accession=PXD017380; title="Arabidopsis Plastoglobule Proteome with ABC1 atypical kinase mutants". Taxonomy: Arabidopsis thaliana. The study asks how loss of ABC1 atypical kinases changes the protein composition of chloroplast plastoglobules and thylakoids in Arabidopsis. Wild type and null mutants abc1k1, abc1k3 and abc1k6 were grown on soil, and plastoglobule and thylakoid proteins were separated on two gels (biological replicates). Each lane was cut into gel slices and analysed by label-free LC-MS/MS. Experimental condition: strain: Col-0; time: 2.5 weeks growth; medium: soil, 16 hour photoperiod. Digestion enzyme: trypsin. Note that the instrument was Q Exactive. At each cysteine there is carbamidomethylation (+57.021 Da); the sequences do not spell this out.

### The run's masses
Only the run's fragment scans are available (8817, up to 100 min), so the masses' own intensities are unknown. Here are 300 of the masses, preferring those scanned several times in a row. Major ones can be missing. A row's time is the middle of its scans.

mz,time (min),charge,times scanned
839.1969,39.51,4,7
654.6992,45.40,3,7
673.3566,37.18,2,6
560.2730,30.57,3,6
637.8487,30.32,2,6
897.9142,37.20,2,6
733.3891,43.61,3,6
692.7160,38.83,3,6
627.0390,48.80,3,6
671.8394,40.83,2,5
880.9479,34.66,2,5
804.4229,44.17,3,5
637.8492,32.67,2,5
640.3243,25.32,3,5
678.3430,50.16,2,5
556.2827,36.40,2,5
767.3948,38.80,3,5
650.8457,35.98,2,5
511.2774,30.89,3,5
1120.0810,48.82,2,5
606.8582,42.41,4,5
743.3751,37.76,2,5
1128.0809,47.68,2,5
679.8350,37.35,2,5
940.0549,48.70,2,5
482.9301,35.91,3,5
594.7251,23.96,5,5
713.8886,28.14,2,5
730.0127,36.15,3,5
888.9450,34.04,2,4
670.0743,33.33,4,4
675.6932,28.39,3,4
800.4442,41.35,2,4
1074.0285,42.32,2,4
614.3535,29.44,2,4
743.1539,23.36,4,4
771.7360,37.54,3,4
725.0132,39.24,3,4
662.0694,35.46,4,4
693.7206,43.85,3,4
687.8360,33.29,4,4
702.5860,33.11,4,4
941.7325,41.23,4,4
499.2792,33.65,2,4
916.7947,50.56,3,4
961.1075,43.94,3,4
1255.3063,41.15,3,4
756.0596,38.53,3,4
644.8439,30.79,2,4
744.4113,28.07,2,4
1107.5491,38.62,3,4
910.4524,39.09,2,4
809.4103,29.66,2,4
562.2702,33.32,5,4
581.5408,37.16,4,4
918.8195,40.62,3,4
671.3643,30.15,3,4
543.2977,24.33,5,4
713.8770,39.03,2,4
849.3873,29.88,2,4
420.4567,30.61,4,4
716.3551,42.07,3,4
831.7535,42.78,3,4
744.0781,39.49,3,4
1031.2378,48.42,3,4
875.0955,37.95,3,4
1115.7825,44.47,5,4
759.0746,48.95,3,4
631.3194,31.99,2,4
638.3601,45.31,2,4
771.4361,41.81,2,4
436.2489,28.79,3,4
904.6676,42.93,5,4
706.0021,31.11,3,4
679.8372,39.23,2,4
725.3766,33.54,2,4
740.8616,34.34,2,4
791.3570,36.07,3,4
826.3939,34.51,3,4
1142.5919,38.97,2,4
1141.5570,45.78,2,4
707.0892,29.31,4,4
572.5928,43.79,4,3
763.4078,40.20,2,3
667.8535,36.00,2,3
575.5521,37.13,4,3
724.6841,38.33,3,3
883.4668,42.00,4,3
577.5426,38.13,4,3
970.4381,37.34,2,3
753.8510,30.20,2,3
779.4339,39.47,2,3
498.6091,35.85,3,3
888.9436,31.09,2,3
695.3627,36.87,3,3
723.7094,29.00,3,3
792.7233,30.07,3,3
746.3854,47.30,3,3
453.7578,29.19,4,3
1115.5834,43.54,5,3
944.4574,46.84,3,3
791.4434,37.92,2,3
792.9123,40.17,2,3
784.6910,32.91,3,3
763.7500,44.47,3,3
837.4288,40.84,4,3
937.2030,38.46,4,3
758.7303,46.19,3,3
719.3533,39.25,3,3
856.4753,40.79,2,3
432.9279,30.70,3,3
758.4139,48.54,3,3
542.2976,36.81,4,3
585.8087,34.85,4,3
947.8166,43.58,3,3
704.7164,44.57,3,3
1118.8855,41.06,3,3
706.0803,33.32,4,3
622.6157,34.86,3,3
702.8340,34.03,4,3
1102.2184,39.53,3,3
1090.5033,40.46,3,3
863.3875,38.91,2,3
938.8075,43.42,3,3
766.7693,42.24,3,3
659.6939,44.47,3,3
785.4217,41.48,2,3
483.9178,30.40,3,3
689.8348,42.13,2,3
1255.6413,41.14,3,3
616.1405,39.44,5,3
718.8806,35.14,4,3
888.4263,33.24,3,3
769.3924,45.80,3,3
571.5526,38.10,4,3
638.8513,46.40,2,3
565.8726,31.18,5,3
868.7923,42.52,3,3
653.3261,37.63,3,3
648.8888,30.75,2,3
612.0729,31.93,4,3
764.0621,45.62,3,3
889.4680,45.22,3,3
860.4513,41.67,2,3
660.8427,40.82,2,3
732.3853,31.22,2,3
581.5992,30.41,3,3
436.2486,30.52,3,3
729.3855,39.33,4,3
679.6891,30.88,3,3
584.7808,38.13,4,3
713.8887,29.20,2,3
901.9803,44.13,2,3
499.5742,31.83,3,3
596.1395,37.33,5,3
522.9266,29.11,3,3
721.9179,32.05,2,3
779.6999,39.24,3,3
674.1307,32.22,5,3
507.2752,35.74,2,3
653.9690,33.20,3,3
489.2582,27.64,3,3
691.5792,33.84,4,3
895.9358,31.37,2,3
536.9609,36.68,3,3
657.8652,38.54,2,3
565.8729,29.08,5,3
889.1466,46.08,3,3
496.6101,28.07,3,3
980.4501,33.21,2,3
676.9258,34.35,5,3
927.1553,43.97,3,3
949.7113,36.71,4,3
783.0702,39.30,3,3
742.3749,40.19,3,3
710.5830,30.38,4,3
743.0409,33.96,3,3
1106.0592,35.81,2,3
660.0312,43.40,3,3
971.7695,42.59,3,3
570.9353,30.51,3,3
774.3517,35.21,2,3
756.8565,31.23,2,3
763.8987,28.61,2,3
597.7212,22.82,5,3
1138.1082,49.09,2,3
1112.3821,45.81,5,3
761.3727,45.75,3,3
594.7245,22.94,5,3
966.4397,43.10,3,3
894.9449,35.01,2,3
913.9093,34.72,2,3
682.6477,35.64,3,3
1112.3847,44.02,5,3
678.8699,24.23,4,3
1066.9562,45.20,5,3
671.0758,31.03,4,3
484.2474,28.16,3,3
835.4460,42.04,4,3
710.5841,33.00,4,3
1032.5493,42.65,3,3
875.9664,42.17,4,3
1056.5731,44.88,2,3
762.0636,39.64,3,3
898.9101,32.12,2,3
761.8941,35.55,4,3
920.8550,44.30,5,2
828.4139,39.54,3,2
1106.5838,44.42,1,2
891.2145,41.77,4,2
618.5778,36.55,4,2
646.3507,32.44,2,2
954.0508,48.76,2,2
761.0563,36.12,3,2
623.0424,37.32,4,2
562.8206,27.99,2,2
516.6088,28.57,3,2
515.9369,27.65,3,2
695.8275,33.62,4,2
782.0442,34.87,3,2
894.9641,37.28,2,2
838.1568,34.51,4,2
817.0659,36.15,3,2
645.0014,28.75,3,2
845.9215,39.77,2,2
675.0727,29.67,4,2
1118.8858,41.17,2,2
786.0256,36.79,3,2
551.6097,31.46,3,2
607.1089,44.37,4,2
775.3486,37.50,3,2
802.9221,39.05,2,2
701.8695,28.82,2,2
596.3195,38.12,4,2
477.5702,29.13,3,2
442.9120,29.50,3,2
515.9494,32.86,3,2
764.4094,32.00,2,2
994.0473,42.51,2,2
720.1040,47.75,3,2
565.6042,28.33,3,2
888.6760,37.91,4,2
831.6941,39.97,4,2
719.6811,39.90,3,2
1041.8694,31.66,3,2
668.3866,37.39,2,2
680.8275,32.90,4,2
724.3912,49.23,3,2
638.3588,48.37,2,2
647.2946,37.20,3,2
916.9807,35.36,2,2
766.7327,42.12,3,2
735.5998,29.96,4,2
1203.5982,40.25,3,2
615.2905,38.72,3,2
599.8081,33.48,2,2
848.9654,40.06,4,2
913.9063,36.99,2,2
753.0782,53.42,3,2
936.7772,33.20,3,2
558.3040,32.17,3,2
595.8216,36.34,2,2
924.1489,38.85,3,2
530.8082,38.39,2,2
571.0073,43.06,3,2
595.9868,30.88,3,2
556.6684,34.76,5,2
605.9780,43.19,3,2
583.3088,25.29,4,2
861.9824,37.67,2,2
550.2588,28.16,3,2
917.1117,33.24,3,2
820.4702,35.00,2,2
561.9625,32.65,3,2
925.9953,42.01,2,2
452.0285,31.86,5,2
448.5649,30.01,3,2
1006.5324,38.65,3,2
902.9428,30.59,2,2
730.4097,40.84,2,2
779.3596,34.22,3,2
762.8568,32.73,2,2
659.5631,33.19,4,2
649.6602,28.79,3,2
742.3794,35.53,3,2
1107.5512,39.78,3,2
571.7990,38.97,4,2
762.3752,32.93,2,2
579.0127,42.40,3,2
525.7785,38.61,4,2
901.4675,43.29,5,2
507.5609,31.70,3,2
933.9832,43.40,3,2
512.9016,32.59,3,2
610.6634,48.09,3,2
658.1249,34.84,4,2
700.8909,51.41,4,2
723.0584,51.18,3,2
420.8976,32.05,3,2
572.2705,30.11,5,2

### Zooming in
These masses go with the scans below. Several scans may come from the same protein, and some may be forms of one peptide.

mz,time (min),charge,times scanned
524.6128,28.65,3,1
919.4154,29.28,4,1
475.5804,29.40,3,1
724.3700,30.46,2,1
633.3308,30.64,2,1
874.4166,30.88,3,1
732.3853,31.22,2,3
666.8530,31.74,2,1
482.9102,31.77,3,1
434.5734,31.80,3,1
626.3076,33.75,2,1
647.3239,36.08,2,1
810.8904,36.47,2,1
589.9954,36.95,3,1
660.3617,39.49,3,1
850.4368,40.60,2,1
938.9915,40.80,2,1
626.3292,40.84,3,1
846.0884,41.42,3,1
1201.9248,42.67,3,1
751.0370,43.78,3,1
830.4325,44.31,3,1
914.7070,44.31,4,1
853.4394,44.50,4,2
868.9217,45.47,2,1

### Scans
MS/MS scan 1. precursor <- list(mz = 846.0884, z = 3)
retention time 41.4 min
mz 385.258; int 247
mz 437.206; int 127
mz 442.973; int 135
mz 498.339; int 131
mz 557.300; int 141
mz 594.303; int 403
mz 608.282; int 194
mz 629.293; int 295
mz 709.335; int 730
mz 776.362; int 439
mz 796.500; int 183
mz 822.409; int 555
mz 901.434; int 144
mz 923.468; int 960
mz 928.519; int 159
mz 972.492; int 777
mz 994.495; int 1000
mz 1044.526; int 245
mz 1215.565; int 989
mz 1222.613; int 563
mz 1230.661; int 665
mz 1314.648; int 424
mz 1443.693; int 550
Call: ERLDDFPVADGVEVATIDSFQGR
Confidence: very high, 99%
Protein: Helicase ATP-binding domain-containing protein (C24_LOCUS23628, A0A5S9YAS0)
Explained peaks: {"y9": 994.495, "b11": 1215.565, "y8": 923.468, "b8": 972.492, "y6": 709.335, "y11": 1222.613, "y7": 822.409, "b13": 1443.693, "b6": 776.362, "b12": 1314.648, "y5": 594.303, "b5": 629.293, "b11²⁺": 608.282, "b7²⁺": 437.206}

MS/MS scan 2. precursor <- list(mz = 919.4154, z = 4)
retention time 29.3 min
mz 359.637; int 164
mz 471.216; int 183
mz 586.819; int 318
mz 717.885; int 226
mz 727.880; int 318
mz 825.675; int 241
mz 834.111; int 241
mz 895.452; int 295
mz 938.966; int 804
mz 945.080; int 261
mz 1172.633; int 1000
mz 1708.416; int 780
Call: ASDAGVGSGSYSGGEEDGSQSSSLDQSPATSSESLKPR
Confidence: low, 60%
Protein: Protein PAM71-homolog, chloroplastic (PAM71-HL, Q9T0H9), if the peptide is right
Explained peaks: {"y11": 1172.633, "y18²⁺": 938.966, "y11²⁺": 586.819, "y17²⁺": 895.452}

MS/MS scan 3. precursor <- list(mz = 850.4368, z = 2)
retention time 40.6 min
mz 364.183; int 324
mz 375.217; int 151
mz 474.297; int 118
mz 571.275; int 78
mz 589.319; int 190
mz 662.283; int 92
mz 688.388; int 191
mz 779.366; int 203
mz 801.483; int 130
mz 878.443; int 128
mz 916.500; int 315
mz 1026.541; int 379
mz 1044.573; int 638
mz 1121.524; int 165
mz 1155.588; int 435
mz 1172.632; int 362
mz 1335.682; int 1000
Call: SYIYQQDIVDVLDK isolated at M+1
Confidence: very high, 99%
Protein: ATP-dependent zinc metalloprotease FTSH 12, chloroplastic (FTSH12, Q9SAJ3)
Explained peaks: {"y11": 1335.682, "y9": 1044.573, "y10-NH3": 1155.588, "y9-H2O": 1026.541, "y10": 1172.632, "b3": 364.183, "y8": 916.500, "y6": 688.388, "y5": 589.319, "y3": 375.217, "y7": 801.483, "y4": 474.297}

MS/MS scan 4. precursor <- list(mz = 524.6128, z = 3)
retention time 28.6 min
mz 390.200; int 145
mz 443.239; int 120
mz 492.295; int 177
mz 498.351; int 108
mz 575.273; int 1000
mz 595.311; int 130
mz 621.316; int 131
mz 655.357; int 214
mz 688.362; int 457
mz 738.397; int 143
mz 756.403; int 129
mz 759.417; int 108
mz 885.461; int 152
Call: ALGHLYTQLGQNEK
Confidence: high, 90%
Protein: Protein CTR9 homolog (VIP6, B5X0I6)
Explained peaks: {"y5": 575.273, "y6": 688.362, "b6": 655.357, "b5": 492.295, "y3": 390.200, "b7-H2O": 738.397, "b7": 756.403}

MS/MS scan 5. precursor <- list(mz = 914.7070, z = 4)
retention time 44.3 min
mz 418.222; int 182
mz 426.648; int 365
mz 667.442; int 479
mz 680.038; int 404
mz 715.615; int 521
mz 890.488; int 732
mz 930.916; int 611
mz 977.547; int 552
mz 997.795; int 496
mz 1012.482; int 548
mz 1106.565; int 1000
Call: IASDPEDESVKETAQLM(ox)YQTALIESGFILTDPK
Confidence: very low, 30%
Close rivals: IASDPEDESVKETAQLM(ox)YQTALIESGFLLTDPK (very low, 30%)
Protein: Endoplasmin homolog (HSP90-7, Q9STX5), if the peptide is right
Explained peaks (first sequence): {"y10": 1106.565, "y8": 890.488, "b17²⁺": 930.916, "y9": 977.547, "b18²⁺": 1012.482}

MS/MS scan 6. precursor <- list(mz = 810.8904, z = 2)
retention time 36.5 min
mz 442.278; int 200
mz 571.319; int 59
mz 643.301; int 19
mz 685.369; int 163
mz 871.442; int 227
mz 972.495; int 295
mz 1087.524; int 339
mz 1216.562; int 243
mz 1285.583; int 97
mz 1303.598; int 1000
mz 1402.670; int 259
Call: FAVSEDTWNEPLGR
Confidence: very high, 99%
Protein: Endoplasmin homolog (HSP90-7, Q9STX5)
Explained peaks: {"y11": 1303.598, "y9": 1087.524, "y8": 972.495, "y12": 1402.670, "y10": 1216.562, "y7": 871.442, "y4": 442.278, "y6": 685.369, "y11-H2O": 1285.583, "y5": 571.319, "y11-H2O²⁺": 643.301}

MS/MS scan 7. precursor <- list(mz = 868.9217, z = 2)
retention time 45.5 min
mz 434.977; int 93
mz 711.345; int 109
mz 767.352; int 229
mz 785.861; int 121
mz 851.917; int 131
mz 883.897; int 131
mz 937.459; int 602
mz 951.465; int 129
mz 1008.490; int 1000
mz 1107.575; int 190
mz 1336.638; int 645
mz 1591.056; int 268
Call: DATLNDVAGLFCGLDR
Confidence: high, 90%
Protein: Valyl-tRNA synthetase (AT9943_LOCUS19329, A0A7G2F850)
Explained peaks: {"y9": 1008.490, "y12": 1336.638, "y8": 937.459, "y6": 767.352, "y10": 1107.575}

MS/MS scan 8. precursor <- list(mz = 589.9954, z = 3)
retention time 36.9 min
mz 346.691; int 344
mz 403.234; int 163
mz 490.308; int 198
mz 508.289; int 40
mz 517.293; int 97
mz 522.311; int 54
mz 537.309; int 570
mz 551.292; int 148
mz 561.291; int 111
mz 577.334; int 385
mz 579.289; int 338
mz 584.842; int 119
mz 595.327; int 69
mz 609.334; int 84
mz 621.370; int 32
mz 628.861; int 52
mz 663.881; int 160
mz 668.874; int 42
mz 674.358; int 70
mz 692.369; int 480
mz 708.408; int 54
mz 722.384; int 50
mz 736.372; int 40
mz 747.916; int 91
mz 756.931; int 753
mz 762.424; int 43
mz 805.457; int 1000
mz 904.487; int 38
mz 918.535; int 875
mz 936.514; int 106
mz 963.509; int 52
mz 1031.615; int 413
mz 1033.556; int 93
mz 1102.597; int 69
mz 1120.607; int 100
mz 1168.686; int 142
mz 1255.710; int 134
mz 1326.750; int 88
Call: SAPSVASHLLIDSPFVK
Confidence: very high, 99%
Protein: Helicase ATP-binding domain-containing protein (C24_LOCUS23628, A0A5S9YAS0)
Explained peaks: {"y7": 805.457, "y8": 918.535, "y14²⁺": 756.931, "y15³⁺": 537.309, "y6": 692.369, "y9": 1031.615, "y5": 577.334, "y6²⁺": 346.691, "y4": 490.308, "y7²⁺": 403.234, "y12²⁺": 663.881, "y10": 1168.686, "y11": 1255.710, "y10²⁺": 584.842, "y14-H2O²⁺": 747.916, "y12": 1326.750, "y6-H2O": 674.358, "b10": 963.509}

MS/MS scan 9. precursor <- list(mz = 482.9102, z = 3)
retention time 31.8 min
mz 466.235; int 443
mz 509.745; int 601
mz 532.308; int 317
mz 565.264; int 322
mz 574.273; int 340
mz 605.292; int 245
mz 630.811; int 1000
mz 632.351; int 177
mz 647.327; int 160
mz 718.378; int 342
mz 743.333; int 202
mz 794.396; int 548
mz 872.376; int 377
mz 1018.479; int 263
Call: SVLESHFEELEK
Confidence: very high, 99%
Protein: WIT1/2 N-terminal helical bundle domain-containing protein (AXX17_At2g28560, A0A178VW20)
Explained peaks: {"y10²⁺": 630.811, "y8²⁺": 509.745, "y6": 794.396, "y7²⁺": 466.235, "y9²⁺": 574.273, "y9-H2O²⁺": 565.264, "y8": 1018.479, "y5": 647.327}

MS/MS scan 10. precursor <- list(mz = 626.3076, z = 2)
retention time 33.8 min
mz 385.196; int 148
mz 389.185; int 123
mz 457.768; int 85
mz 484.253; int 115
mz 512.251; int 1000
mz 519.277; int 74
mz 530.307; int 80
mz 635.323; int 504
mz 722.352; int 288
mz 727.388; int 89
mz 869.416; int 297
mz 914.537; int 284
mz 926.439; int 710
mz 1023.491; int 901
Call: VEPGFSPFSER
Confidence: very high, 99%
Protein: hypothetical protein (At3g12345, A0A384KES6)
Explained peaks: {"y9²⁺": 512.251, "y9": 1023.491, "y8": 926.439, "y5": 635.323, "y7": 869.416, "y6": 722.352, "int PGFS": 389.185}

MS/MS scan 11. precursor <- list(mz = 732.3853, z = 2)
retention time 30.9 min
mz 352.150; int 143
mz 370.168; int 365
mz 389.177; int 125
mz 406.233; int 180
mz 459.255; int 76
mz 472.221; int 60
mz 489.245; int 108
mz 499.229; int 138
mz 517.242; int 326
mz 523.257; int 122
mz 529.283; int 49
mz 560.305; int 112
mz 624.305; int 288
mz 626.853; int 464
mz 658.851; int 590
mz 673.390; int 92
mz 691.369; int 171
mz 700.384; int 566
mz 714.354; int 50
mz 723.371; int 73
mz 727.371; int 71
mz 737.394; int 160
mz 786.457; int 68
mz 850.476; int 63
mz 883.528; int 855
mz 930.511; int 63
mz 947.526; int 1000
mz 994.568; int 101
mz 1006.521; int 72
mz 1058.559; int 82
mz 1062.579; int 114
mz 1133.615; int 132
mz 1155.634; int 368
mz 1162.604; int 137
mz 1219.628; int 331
Call: FPGSQPLLTTQM(ox)K
Confidence: very high, 99%
Protein: Carbamoyl phosphate synthase arginine-specific large chain, chloroplastic (CARB, Q42601)
Explained peaks: {"y8": 947.526, "y8-CH4SO": 883.528, "y12²⁺": 658.851, "precursor-CH4SO²⁺": 700.384, "y12-CH4SO²⁺": 626.853, "y11-CH4SO": 1155.634, "y11": 1219.628, "b5": 517.242, "y5": 624.305, "y6": 737.394, "b5-H2O": 499.229, "y10": 1162.604, "b4": 389.177, "y4": 523.257, "y5-CH4SO": 560.305, "a5": 489.245, "y6-CH4SO": 673.390, "y9-NH3": 1058.559, "y4-CH4SO": 459.255, "precursor-H2O²⁺": 723.371, "b7": 727.371, "y8-NH3": 930.511, "y7": 850.476, "y9-H2O²⁺": 529.283}

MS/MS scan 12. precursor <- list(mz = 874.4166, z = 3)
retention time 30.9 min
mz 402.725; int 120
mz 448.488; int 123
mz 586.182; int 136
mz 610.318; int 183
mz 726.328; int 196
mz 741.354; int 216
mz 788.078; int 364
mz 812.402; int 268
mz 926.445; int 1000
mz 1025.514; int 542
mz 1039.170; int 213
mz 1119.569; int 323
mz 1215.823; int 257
Call: LQSQISSHTEENNQVNAMFQSTK
Confidence: low, 60%
Protein: WIT1/2 N-terminal helical bundle domain-containing protein (AXX17_At2g28560, A0A178VW20), if the peptide is right
Explained peaks: {"y8": 926.445, "y9": 1025.514, "y7": 812.402, "b13-NH3²⁺": 726.328, "y5": 610.318}

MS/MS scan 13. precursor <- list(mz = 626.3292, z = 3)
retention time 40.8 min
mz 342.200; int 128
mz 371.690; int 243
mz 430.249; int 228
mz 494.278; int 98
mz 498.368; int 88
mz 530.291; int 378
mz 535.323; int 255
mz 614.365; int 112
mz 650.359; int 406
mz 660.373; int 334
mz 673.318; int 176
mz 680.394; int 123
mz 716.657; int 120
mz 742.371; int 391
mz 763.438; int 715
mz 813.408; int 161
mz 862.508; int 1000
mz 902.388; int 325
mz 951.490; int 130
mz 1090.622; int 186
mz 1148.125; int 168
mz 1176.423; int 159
Call: VTNTEQNDIVIDLFQK
Confidence: high, 90%
Protein: Non-lysosomal glucosylceramidase (C24_LOCUS17486, A0A5S9XRL0)
Explained peaks: {"y7": 862.508, "y6": 763.438, "y5": 650.359, "b8": 902.388, "y4": 535.323, "y9": 1090.622, "b6": 673.318}

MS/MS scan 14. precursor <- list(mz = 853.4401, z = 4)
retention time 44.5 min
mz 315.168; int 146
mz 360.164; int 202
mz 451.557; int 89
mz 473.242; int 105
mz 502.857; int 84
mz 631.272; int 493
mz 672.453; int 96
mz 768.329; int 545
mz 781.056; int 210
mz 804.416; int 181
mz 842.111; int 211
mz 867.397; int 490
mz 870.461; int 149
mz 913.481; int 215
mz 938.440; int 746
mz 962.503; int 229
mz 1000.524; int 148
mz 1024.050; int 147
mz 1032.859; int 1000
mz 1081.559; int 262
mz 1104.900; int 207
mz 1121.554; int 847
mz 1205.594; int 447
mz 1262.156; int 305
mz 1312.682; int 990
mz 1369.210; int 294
Call: VAGSPDFLTIATTRPETLFGDVALAVHPEDDR
Confidence: high, 90%
Protein: Valyl-tRNA synthetase (AT9943_LOCUS19329, A0A7G2F850)
Explained peaks: {"y28³⁺": 1032.859, "y24²⁺": 1312.682, "y8": 938.440, "y6": 768.329, "y5": 631.272, "y7": 867.397, "y22²⁺": 1205.594, "y23²⁺": 1262.156, "y25²⁺": 1369.210, "b17-H2O²⁺": 870.461, "y27³⁺": 1000.524, "b4": 315.168, "int PDFL": 473.242}

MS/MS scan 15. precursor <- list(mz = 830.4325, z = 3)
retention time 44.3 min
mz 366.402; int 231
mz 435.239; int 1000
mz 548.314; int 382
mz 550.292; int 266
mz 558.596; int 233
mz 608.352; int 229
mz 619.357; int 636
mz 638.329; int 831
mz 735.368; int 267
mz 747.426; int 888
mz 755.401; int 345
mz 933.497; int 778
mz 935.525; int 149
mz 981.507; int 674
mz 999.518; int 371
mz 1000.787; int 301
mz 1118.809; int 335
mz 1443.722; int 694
Call: LLHPFM(ox)PFVTEDLWQALPYR
Confidence: high, 90%
Protein: Valyl-tRNA synthetase (AT9943_LOCUS19329, A0A7G2F850)
Explained peaks: {"y3": 435.239, "y6": 747.426, "y7": 933.497, "b12": 1443.722, "b8-H2O": 981.507, "y5": 619.357, "y4": 548.314, "b8": 999.518, "b6": 755.401, "b5": 608.352, "b8-CH4SO": 935.525}

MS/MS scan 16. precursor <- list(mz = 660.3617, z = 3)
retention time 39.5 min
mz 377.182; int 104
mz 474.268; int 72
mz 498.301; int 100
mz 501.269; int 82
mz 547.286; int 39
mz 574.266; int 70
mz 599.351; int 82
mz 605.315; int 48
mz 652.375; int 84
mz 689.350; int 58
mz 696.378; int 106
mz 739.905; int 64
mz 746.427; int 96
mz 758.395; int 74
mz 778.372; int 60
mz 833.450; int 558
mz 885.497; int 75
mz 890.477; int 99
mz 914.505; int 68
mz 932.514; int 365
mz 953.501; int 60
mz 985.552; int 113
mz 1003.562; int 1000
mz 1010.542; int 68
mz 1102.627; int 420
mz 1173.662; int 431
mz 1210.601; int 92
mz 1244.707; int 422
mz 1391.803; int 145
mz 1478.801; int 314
Call: VTSNVSFAAVAVSFTHTIK
Confidence: very high, 99%
Protein: Triose phosphate/phosphate translocator TPT, chloroplastic (TPT, Q9ZSR7)
Explained peaks: {"y9": 1003.562, "y7": 833.450, "y11": 1173.662, "y12": 1244.707, "y10": 1102.627, "y8": 932.514, "y14": 1478.801, "y9-H2O": 985.552, "y13²⁺": 696.378, "int SFAA": 377.182, "y4": 498.301, "y6": 746.427, "b5": 501.269, "y5": 599.351, "y8-H2O": 914.505, "y14²⁺": 739.905}

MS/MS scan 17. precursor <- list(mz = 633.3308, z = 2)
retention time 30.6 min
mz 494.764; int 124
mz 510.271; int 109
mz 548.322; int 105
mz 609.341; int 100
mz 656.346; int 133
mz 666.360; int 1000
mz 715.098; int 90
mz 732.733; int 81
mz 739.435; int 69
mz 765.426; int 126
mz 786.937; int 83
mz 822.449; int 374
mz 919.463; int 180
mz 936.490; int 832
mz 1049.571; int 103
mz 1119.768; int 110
Call: DTINGVGVATYR
Confidence: very high, 99%
Protein: Probable methyltransferase PMT26 (At5g64030, Q8L7V3)
Explained peaks: {"y6": 666.360, "y9": 936.490, "y8": 822.449, "y9-NH3": 919.463, "y7": 765.426, "y4": 510.271, "y10": 1049.571, "y5": 609.341}

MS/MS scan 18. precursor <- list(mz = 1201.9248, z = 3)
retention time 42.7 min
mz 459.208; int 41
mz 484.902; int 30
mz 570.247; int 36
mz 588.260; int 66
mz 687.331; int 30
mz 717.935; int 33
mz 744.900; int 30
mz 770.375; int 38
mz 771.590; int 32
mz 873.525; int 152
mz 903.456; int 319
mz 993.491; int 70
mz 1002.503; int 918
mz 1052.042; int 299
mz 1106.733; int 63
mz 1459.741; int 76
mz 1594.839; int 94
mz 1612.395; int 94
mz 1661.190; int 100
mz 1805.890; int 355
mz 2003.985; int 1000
Call: DTELEVTQEELDVVPTPDESSDSSKPIEFLVR
Confidence: low, 60%
Protein: Helicase ATP-binding domain-containing protein (C24_LOCUS23628, A0A5S9YAS0), if the peptide is right
Explained peaks: {"y18": 2003.985, "y18²⁺": 1002.503, "y16": 1805.890, "y16²⁺": 903.456, "y19²⁺": 1052.042, "y7": 873.525, "y18-H2O²⁺": 993.491, "b5": 588.260, "b4": 459.208, "b7-H2O": 770.375, "b5-H2O": 570.247, "b6": 687.331}

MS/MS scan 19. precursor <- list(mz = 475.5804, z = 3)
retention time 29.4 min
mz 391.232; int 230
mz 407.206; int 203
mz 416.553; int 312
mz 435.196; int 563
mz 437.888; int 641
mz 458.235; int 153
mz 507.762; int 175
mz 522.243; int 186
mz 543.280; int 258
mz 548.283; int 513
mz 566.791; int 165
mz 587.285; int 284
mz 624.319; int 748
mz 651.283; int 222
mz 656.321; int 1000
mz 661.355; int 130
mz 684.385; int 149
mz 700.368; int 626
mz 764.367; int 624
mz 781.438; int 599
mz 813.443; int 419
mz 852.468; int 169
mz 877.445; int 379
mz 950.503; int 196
Call: IPEAHILEM(ox)AER
Confidence: very high, 99%
Protein: Ribonuclease TUDOR 2 (TSN2, Q9FLT0)
Explained peaks: {"y11²⁺": 656.321, "y11³⁺": 437.888, "y6-CH4SO": 700.368, "y6": 764.367, "b5": 548.283, "y7": 877.445, "y5-CH4SO": 587.285, "y9²⁺": 543.280, "y5": 651.283, "y4": 522.243, "y8²⁺": 507.762, "b6": 661.355}

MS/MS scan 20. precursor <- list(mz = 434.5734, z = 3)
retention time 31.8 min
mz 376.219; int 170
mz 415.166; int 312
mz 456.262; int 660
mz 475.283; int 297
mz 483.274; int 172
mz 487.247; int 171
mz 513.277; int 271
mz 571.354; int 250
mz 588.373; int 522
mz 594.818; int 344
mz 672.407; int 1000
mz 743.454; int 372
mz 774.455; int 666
Call: IYNHWLTNIK
Confidence: very high, 99%
Protein: Valyl-tRNA synthetase (AT9943_LOCUS19329, A0A7G2F850)
Explained peaks: {"y6": 774.455, "y7²⁺": 456.262, "y5": 588.373, "y9²⁺": 594.818, "y4": 475.283, "y8²⁺": 513.277, "y5-NH3": 571.354}

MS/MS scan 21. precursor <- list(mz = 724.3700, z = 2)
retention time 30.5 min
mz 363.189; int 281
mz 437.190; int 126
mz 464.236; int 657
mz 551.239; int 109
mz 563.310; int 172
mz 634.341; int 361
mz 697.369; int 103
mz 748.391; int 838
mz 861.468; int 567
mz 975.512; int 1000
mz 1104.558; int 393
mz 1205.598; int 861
Call: ELTENLNAVTSEK
Confidence: very high, 99%
Protein: WIT1/2 N-terminal helical bundle domain-containing protein (AXX17_At2g28560, A0A178VW20)
Explained peaks: {"y9": 975.512, "y11": 1205.598, "y7": 748.391, "y4": 464.236, "y8": 861.468, "y10": 1104.558, "y6": 634.341, "y3": 363.189, "y5": 563.310}

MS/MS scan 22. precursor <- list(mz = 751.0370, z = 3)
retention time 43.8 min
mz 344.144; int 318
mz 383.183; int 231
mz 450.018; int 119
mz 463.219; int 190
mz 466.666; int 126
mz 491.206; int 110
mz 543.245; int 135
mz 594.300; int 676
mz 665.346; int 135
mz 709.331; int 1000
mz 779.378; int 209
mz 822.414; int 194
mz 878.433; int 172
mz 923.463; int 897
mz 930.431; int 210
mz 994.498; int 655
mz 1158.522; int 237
Against scan 1, this peptide measures about 285.15 Da lighter. Recurring here: scan 1's y5, y6, y7, y8 and y9. Moved by the same mass: scan 1's b5 to 344.144 (b3 here), b6 to 491.206 (b4 here), b11 to 930.431 (b9 here), b13 to 1158.522 (b11 here).
Call: LDDFPVADGVEVATIDSFQGR
Confidence: high, 90%
Protein: Helicase ATP-binding domain-containing protein (C24_LOCUS23628, A0A5S9YAS0)
Explained peaks: {"y6": 709.331, "y8": 923.463, "y5": 594.300, "y9": 994.498, "b3": 344.144, "b11": 1158.522, "b9": 930.431, "y7": 822.414, "a4": 463.219, "b4": 491.206}

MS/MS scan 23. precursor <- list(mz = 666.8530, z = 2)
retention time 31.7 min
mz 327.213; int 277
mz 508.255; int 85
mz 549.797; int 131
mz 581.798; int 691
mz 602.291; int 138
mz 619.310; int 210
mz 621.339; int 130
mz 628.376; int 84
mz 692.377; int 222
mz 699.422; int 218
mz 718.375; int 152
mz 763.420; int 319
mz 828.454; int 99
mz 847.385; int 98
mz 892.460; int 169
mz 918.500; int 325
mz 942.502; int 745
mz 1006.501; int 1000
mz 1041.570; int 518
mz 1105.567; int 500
Call: NLVNEAAIM(ox)SVR
Confidence: very high, 99%
Protein: ATP-dependent zinc metalloprotease FTSH 12, chloroplastic (FTSH12, Q9SAJ3)
Explained peaks: {"y9": 1006.501, "y9-CH4SO": 942.502, "y10-CH4SO": 1041.570, "y10": 1105.567, "y7": 763.420, "y6": 692.377, "y8": 892.460, "y5": 621.339, "y8-CH4SO": 828.454, "y4": 508.255, "y6-CH4SO": 628.376}

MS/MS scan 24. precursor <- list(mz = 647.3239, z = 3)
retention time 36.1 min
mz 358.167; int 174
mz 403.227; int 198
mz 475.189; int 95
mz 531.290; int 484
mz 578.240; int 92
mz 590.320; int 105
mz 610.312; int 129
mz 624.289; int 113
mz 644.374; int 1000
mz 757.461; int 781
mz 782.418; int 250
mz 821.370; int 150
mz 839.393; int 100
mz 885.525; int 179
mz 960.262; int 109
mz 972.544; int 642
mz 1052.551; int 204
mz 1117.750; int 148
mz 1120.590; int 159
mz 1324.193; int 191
Call: IDEFTSQM(ox)SQLLQVER
Confidence: very high, 99%
Protein: Helicase ATP-binding domain-containing protein (C24_LOCUS23628, A0A5S9YAS0)
Explained peaks: {"y5": 644.374, "y6": 757.461, "y8": 972.544, "y4": 531.290, "y3": 403.227, "y7": 885.525, "b3": 358.167, "b7": 821.370}

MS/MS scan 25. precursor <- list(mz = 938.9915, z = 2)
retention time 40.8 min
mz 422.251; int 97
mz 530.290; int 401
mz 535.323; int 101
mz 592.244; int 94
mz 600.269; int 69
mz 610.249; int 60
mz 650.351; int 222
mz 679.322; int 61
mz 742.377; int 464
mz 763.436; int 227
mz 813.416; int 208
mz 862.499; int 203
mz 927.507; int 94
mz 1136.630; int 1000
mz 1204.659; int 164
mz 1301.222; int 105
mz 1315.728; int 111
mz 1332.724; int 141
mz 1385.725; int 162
The same neutral mass as scan 13, at another charge and at about the same time. Shared peaks include scan 13's y4, y5, y6 and y7.
Call: VTNTEQNDIVIDLFQK
Confidence: high, 90%
Protein: Non-lysosomal glucosylceramidase (C24_LOCUS17486, A0A5S9XRL0)
Explained peaks: {"y6": 763.436, "y5": 650.351, "y7": 862.499, "y10": 1204.659, "y11": 1332.724, "y4": 535.323}

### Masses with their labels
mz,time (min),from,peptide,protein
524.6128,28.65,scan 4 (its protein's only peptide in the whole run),ALGHLYTQLGQNEK,VIP6 (rests on one peptide)
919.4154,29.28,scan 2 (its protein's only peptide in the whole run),ASDAGVGSGSYSGGEEDGSQSSSLDQSPATSSESLKPR (uncertain),"PAM71-HL, if the peptide is right (rests on one peptide)"
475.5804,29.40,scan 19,IPEAHILEM(ox)AER,TSN2
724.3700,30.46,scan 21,ELTENLNAVTSEK,WIT1/2 N-terminal helical bundle domain-containing protein (A0A178VW20)
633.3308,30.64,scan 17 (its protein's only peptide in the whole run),DTINGVGVATYR,At5g64030 (rests on one peptide)
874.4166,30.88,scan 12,LQSQISSHTEENNQVNAMFQSTK (uncertain),"WIT1/2 N-terminal helical bundle domain-containing protein (A0A178VW20), if the peptide is right"
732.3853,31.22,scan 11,FPGSQPLLTTQM(ox)K,CARB
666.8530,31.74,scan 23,NLVNEAAIM(ox)SVR,FTSH12
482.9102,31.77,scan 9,SVLESHFEELEK,WIT1/2 N-terminal helical bundle domain-containing protein (A0A178VW20)
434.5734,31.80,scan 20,IYNHWLTNIK,Valyl-tRNA synthetase (A0A7G2F850)
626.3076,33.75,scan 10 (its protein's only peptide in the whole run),VEPGFSPFSER,hypothetical protein (A0A384KES6) (rests on one peptide)
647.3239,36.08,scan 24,IDEFTSQM(ox)SQLLQVER,Helicase ATP-binding domain-containing protein (A0A5S9YAS0)
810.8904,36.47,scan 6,FAVSEDTWNEPLGR,HSP90-7
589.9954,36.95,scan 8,SAPSVASHLLIDSPFVK,Helicase ATP-binding domain-containing protein (A0A5S9YAS0)
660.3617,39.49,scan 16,VTSNVSFAAVAVSFTHTIK,TPT
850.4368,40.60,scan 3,SYIYQQDIVDVLDK isolated at M+1,FTSH12
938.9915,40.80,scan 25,VTNTEQNDIVIDLFQK,Non-lysosomal glucosylceramidase (A0A5S9XRL0)
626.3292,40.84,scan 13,VTNTEQNDIVIDLFQK,Non-lysosomal glucosylceramidase (A0A5S9XRL0)
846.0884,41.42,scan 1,ERLDDFPVADGVEVATIDSFQGR,Helicase ATP-binding domain-containing protein (A0A5S9YAS0)
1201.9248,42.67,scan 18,DTELEVTQEELDVVPTPDESSDSSKPIEFLVR (uncertain),"Helicase ATP-binding domain-containing protein (A0A5S9YAS0), if the peptide is right"
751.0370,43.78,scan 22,LDDFPVADGVEVATIDSFQGR,Helicase ATP-binding domain-containing protein (A0A5S9YAS0)
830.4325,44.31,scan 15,LLHPFM(ox)PFVTEDLWQALPYR,Valyl-tRNA synthetase (A0A7G2F850)
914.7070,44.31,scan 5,IASDPEDESVKETAQLM(ox)YQTALIESGFILTDPK (only a guess),"HSP90-7, if the peptide is right"
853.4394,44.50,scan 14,VAGSPDFLTIATTRPETLFGDVALAVHPEDDR,Valyl-tRNA synthetase (A0A7G2F850)
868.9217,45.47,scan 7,DATLNDVAGLFCGLDR,Valyl-tRNA synthetase (A0A7G2F850)

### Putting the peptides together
- Scans 1, 8, 22 and 24: 4 peptides of Helicase ATP-binding domain-containing protein (C24_LOCUS23628, A0A5S9YAS0). These scans cover residues 264-279, 756-772 and 850-872 of its 961 residues. Scan 18 may belong here too.
- Scans 3 and 23: 2 peptides of ATP-dependent zinc metalloprotease FTSH 12, chloroplastic (FTSH12, Q9SAJ3). These scans cover residues 708-719 and 723-736 of its 1008 residues.
- Scans 7, 14, 15 and 20: 4 peptides of Valyl-tRNA synthetase (AT9943_LOCUS19329, A0A7G2F850). These scans cover residues 1057-1088, 1152-1167, 1242-1251 and 1555-1574 of its 2462 residues.
- Scans 9 and 21: 2 peptides of WIT1/2 N-terminal helical bundle domain-containing protein (AXX17_At2g28560, A0A178VW20). These scans cover residues 701-713 and 1128-1139 of its 1333 residues. Scan 12 may belong here too.